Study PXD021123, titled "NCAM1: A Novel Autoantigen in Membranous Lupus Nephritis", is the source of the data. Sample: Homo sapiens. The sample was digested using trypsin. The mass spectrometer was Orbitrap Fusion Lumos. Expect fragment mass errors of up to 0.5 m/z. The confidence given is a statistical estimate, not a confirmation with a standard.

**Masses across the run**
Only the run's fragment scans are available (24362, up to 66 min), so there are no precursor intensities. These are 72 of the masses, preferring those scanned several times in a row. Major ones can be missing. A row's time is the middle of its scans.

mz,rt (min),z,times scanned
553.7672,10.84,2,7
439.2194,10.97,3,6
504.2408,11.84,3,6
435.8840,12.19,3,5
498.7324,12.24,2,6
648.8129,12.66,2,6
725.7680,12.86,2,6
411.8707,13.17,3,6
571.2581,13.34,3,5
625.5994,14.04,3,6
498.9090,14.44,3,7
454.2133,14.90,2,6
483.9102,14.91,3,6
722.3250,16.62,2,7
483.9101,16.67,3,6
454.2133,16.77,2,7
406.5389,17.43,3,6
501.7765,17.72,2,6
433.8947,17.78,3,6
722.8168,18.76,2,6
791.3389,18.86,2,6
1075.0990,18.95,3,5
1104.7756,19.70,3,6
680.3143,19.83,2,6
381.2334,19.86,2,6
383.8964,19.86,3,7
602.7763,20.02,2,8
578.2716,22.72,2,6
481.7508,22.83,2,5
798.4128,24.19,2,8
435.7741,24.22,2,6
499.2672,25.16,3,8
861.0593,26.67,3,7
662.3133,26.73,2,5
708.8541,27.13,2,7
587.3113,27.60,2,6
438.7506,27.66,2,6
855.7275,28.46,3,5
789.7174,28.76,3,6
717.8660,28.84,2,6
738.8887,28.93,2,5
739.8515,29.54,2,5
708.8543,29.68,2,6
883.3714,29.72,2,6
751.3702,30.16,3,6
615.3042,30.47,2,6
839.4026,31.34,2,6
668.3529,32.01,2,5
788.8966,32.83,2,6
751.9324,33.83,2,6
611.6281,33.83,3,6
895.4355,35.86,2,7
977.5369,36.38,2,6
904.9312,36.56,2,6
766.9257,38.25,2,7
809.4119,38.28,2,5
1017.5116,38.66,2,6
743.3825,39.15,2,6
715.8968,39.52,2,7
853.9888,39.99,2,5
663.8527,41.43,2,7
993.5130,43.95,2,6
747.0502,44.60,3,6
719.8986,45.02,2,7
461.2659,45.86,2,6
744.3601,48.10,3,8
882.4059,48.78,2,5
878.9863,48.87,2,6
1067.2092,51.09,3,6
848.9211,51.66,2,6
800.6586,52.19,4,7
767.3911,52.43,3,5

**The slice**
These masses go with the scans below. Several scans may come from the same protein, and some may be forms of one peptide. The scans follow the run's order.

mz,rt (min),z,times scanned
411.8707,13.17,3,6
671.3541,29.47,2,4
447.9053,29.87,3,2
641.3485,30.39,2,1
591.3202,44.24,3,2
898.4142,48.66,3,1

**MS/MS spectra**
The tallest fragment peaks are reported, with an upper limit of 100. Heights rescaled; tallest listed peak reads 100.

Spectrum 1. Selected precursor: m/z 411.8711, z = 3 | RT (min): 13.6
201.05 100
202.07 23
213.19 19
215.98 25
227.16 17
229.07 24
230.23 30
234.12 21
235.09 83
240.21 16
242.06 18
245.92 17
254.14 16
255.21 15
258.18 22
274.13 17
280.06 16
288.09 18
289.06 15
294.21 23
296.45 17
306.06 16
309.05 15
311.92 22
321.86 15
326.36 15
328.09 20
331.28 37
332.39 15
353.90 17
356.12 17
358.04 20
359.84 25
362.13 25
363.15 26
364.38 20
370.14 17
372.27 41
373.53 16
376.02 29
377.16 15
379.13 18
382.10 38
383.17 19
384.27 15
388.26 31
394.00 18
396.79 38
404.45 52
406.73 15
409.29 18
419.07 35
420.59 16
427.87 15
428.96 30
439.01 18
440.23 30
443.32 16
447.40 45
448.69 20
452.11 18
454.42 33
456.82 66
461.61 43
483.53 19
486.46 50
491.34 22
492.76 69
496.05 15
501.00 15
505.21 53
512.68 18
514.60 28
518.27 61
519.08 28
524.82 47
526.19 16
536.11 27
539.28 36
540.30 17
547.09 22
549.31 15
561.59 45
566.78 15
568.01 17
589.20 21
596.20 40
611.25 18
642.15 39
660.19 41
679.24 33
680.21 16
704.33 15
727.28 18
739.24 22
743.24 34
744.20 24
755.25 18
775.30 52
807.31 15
Peak identities:
388.26 y3
775.30 y7
461.61 y8^2
505.21 y9^2
561.59 y10^2
331.28 y2 or y6^2
Best match: [-17.0265]-QISFNGSEGRR - 0.90
From: Chromodomain-helicase-DNA-binding protein 1 (CHD1, O14646)

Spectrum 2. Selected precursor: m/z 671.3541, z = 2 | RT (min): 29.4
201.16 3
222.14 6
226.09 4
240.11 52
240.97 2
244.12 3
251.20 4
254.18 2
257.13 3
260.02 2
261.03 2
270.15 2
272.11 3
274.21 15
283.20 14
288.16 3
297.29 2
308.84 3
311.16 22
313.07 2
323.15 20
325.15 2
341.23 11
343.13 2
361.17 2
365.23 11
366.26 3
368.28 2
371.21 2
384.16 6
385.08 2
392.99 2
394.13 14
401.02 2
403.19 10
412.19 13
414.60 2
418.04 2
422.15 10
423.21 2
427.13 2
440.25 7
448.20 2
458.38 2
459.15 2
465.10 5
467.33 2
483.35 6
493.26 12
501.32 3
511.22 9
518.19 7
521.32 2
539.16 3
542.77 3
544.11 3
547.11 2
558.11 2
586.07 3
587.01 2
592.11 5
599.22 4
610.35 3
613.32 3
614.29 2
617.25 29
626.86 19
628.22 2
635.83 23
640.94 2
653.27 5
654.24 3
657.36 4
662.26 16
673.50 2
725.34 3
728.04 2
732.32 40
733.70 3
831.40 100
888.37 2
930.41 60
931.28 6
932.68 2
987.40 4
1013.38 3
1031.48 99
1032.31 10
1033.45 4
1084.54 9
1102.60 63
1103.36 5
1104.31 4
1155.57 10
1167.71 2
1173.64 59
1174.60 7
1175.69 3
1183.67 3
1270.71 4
Peak identities:
274.21 y2
403.19 y3
518.19 y4
617.25 y5
732.32 y6
831.40 y7
930.41 y8
1031.48 y9
1102.60 y10
1173.64 y11
1270.71 y12
635.83 y12^2
240.11 b3
311.16 b4
412.19 b5
511.22 b6
610.35 b7
725.34 b8
1167.71 b12
257.13 y2-NH3
1084.54 y10-H2O
1155.57 y11-H2O
626.86 y12-H2O^2
222.14 b3-H2O
394.13 b5-H2O
493.26 b6-H2O
283.20 a4
384.16 a5
662.26 prec-H2O^2
931.28 y8+i
1032.31 y9+i
1174.60 y11+i
Best match: APAATVVDVDEVR - 0.99
From: Podocin (NPHS2, Q9NP85)

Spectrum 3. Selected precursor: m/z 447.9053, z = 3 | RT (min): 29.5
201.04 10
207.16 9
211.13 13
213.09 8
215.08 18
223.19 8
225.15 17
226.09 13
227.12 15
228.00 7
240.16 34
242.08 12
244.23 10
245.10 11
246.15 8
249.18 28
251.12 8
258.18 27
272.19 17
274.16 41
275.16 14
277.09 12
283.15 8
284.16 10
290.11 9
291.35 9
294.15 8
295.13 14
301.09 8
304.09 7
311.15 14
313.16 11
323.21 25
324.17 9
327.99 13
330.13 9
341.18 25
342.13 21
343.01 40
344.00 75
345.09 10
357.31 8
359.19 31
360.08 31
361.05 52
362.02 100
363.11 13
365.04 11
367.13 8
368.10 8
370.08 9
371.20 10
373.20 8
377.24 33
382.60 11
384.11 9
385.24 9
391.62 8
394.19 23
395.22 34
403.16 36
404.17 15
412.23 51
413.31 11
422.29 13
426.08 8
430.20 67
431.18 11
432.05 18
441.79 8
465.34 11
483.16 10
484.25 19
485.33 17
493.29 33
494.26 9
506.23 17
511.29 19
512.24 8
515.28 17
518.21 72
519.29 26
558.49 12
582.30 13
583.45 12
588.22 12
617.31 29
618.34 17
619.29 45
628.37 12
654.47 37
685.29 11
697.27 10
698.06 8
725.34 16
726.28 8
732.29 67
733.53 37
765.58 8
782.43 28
The same neutral mass as scan 2, in a different charge state and at about the same time. Shared peaks include that scan's b5, b6, b8, y2, y3, y4, y5 and y6.
Peak identities:
274.16 y2
403.16 y3
518.21 y4
617.31 y5
732.29 y6
240.16 b3
311.15 b4
412.23 b5
511.29 b6
725.34 b8
385.24 y3-H2O
394.19 b5-H2O
283.15 a4
413.31 b5+i
512.24 b6+i
519.29 y4+i
726.28 b8+i
Best match: APAATVVDVDEVR - 0.99
From: Podocin (NPHS2, Q9NP85)

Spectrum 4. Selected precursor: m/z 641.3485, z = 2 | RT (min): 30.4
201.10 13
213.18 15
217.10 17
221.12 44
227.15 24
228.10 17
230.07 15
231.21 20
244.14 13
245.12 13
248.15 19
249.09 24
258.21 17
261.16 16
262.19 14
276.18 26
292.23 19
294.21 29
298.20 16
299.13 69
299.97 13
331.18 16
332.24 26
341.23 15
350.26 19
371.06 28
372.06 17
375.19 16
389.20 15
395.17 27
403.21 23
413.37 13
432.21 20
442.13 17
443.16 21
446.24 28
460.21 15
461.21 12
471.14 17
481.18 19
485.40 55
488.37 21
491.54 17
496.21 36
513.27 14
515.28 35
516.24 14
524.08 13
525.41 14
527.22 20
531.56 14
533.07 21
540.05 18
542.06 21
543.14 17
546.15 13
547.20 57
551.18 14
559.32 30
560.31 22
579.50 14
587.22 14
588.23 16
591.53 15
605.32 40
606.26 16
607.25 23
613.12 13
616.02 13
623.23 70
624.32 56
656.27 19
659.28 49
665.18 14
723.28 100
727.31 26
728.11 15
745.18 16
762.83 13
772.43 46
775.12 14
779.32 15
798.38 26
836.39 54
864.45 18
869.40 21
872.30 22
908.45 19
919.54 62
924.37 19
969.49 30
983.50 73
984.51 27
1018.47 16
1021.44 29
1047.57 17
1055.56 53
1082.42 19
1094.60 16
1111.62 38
Peak identities:
294.21 y2
395.17 y3
496.21 y4
624.32 y5
723.28 y6
836.39 y7
983.50 y8
1111.62 y9
299.13 b3
446.24 b4
559.32 b5
607.25 y5-NH3
984.51 y8+i
Best match: AVQFLVQTTM[+15.9949]K - 0.99
From: Podocin (NPHS2, Q9NP85)

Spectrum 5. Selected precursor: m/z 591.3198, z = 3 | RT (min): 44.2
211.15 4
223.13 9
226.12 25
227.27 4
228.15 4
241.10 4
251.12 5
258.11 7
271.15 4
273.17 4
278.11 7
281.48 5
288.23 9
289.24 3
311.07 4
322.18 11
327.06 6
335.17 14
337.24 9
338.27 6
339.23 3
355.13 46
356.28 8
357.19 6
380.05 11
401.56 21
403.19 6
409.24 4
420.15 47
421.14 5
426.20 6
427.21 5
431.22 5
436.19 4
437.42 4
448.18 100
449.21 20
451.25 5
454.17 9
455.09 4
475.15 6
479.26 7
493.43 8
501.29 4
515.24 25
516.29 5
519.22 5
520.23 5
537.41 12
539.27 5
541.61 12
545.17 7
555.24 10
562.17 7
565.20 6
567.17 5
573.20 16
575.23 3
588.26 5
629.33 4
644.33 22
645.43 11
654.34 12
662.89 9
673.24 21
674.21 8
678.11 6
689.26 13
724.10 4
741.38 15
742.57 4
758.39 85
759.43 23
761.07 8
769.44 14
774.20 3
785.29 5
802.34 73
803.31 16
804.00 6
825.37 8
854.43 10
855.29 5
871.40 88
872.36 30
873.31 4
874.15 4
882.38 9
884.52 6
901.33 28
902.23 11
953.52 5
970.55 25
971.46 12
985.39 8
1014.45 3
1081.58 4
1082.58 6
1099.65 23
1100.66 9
Peak identities:
758.39 y6
871.40 y7
515.24 y9^2
228.15 b2
901.33 b9
451.25 b9^2
741.38 y6-NH3
854.43 y7-NH3
539.27 b5-H2O
644.33 y5 or b6
742.57 y6-NH3+i
759.43 y6+i
855.29 y7-NH3+i
872.36 y7+i
902.23 b9+i
Best match: LNNSKSVASLNRSPER - 0.98
From: Tyrosine-protein phosphatase non-receptor type 13 (PTPN13, Q12923)

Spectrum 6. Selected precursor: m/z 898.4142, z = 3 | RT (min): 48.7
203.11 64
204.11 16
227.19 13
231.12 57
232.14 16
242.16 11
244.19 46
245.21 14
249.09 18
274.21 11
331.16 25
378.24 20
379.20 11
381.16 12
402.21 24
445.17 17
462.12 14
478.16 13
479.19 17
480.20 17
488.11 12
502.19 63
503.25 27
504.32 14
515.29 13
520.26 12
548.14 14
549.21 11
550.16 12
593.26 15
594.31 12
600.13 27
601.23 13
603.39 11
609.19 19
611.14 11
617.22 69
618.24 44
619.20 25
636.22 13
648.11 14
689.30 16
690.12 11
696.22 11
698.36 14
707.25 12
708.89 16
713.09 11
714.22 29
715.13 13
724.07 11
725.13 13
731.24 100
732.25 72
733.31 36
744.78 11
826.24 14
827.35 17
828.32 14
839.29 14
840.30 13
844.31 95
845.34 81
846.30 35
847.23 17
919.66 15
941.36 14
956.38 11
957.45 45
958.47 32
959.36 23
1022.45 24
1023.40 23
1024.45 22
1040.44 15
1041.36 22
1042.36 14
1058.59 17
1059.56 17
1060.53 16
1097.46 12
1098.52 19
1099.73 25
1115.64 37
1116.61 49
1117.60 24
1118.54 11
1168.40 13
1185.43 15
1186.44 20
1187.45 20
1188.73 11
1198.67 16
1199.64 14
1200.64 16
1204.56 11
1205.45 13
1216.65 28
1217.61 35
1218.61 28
Peak identities: -
Best match: no peptide assigned

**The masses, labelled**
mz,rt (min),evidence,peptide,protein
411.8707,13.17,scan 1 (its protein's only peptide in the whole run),[-17.0265]-QISFNGSEGRR,CHD1 (rests on one peptide)
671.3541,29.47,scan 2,APAATVVDVDEVR,NPHS2
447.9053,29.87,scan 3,APAATVVDVDEVR,NPHS2
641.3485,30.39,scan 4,AVQFLVQTTM[+15.9949]K,NPHS2
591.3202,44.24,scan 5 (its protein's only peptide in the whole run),LNNSKSVASLNRSPER,PTPN13 (rests on one peptide)
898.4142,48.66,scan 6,unlabelled,-

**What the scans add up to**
- Scans 2, 3 and 4: 2 peptides of Podocin (NPHS2, Q9NP85). These scans cover residues 59-71 and 213-223 of its 383 residues.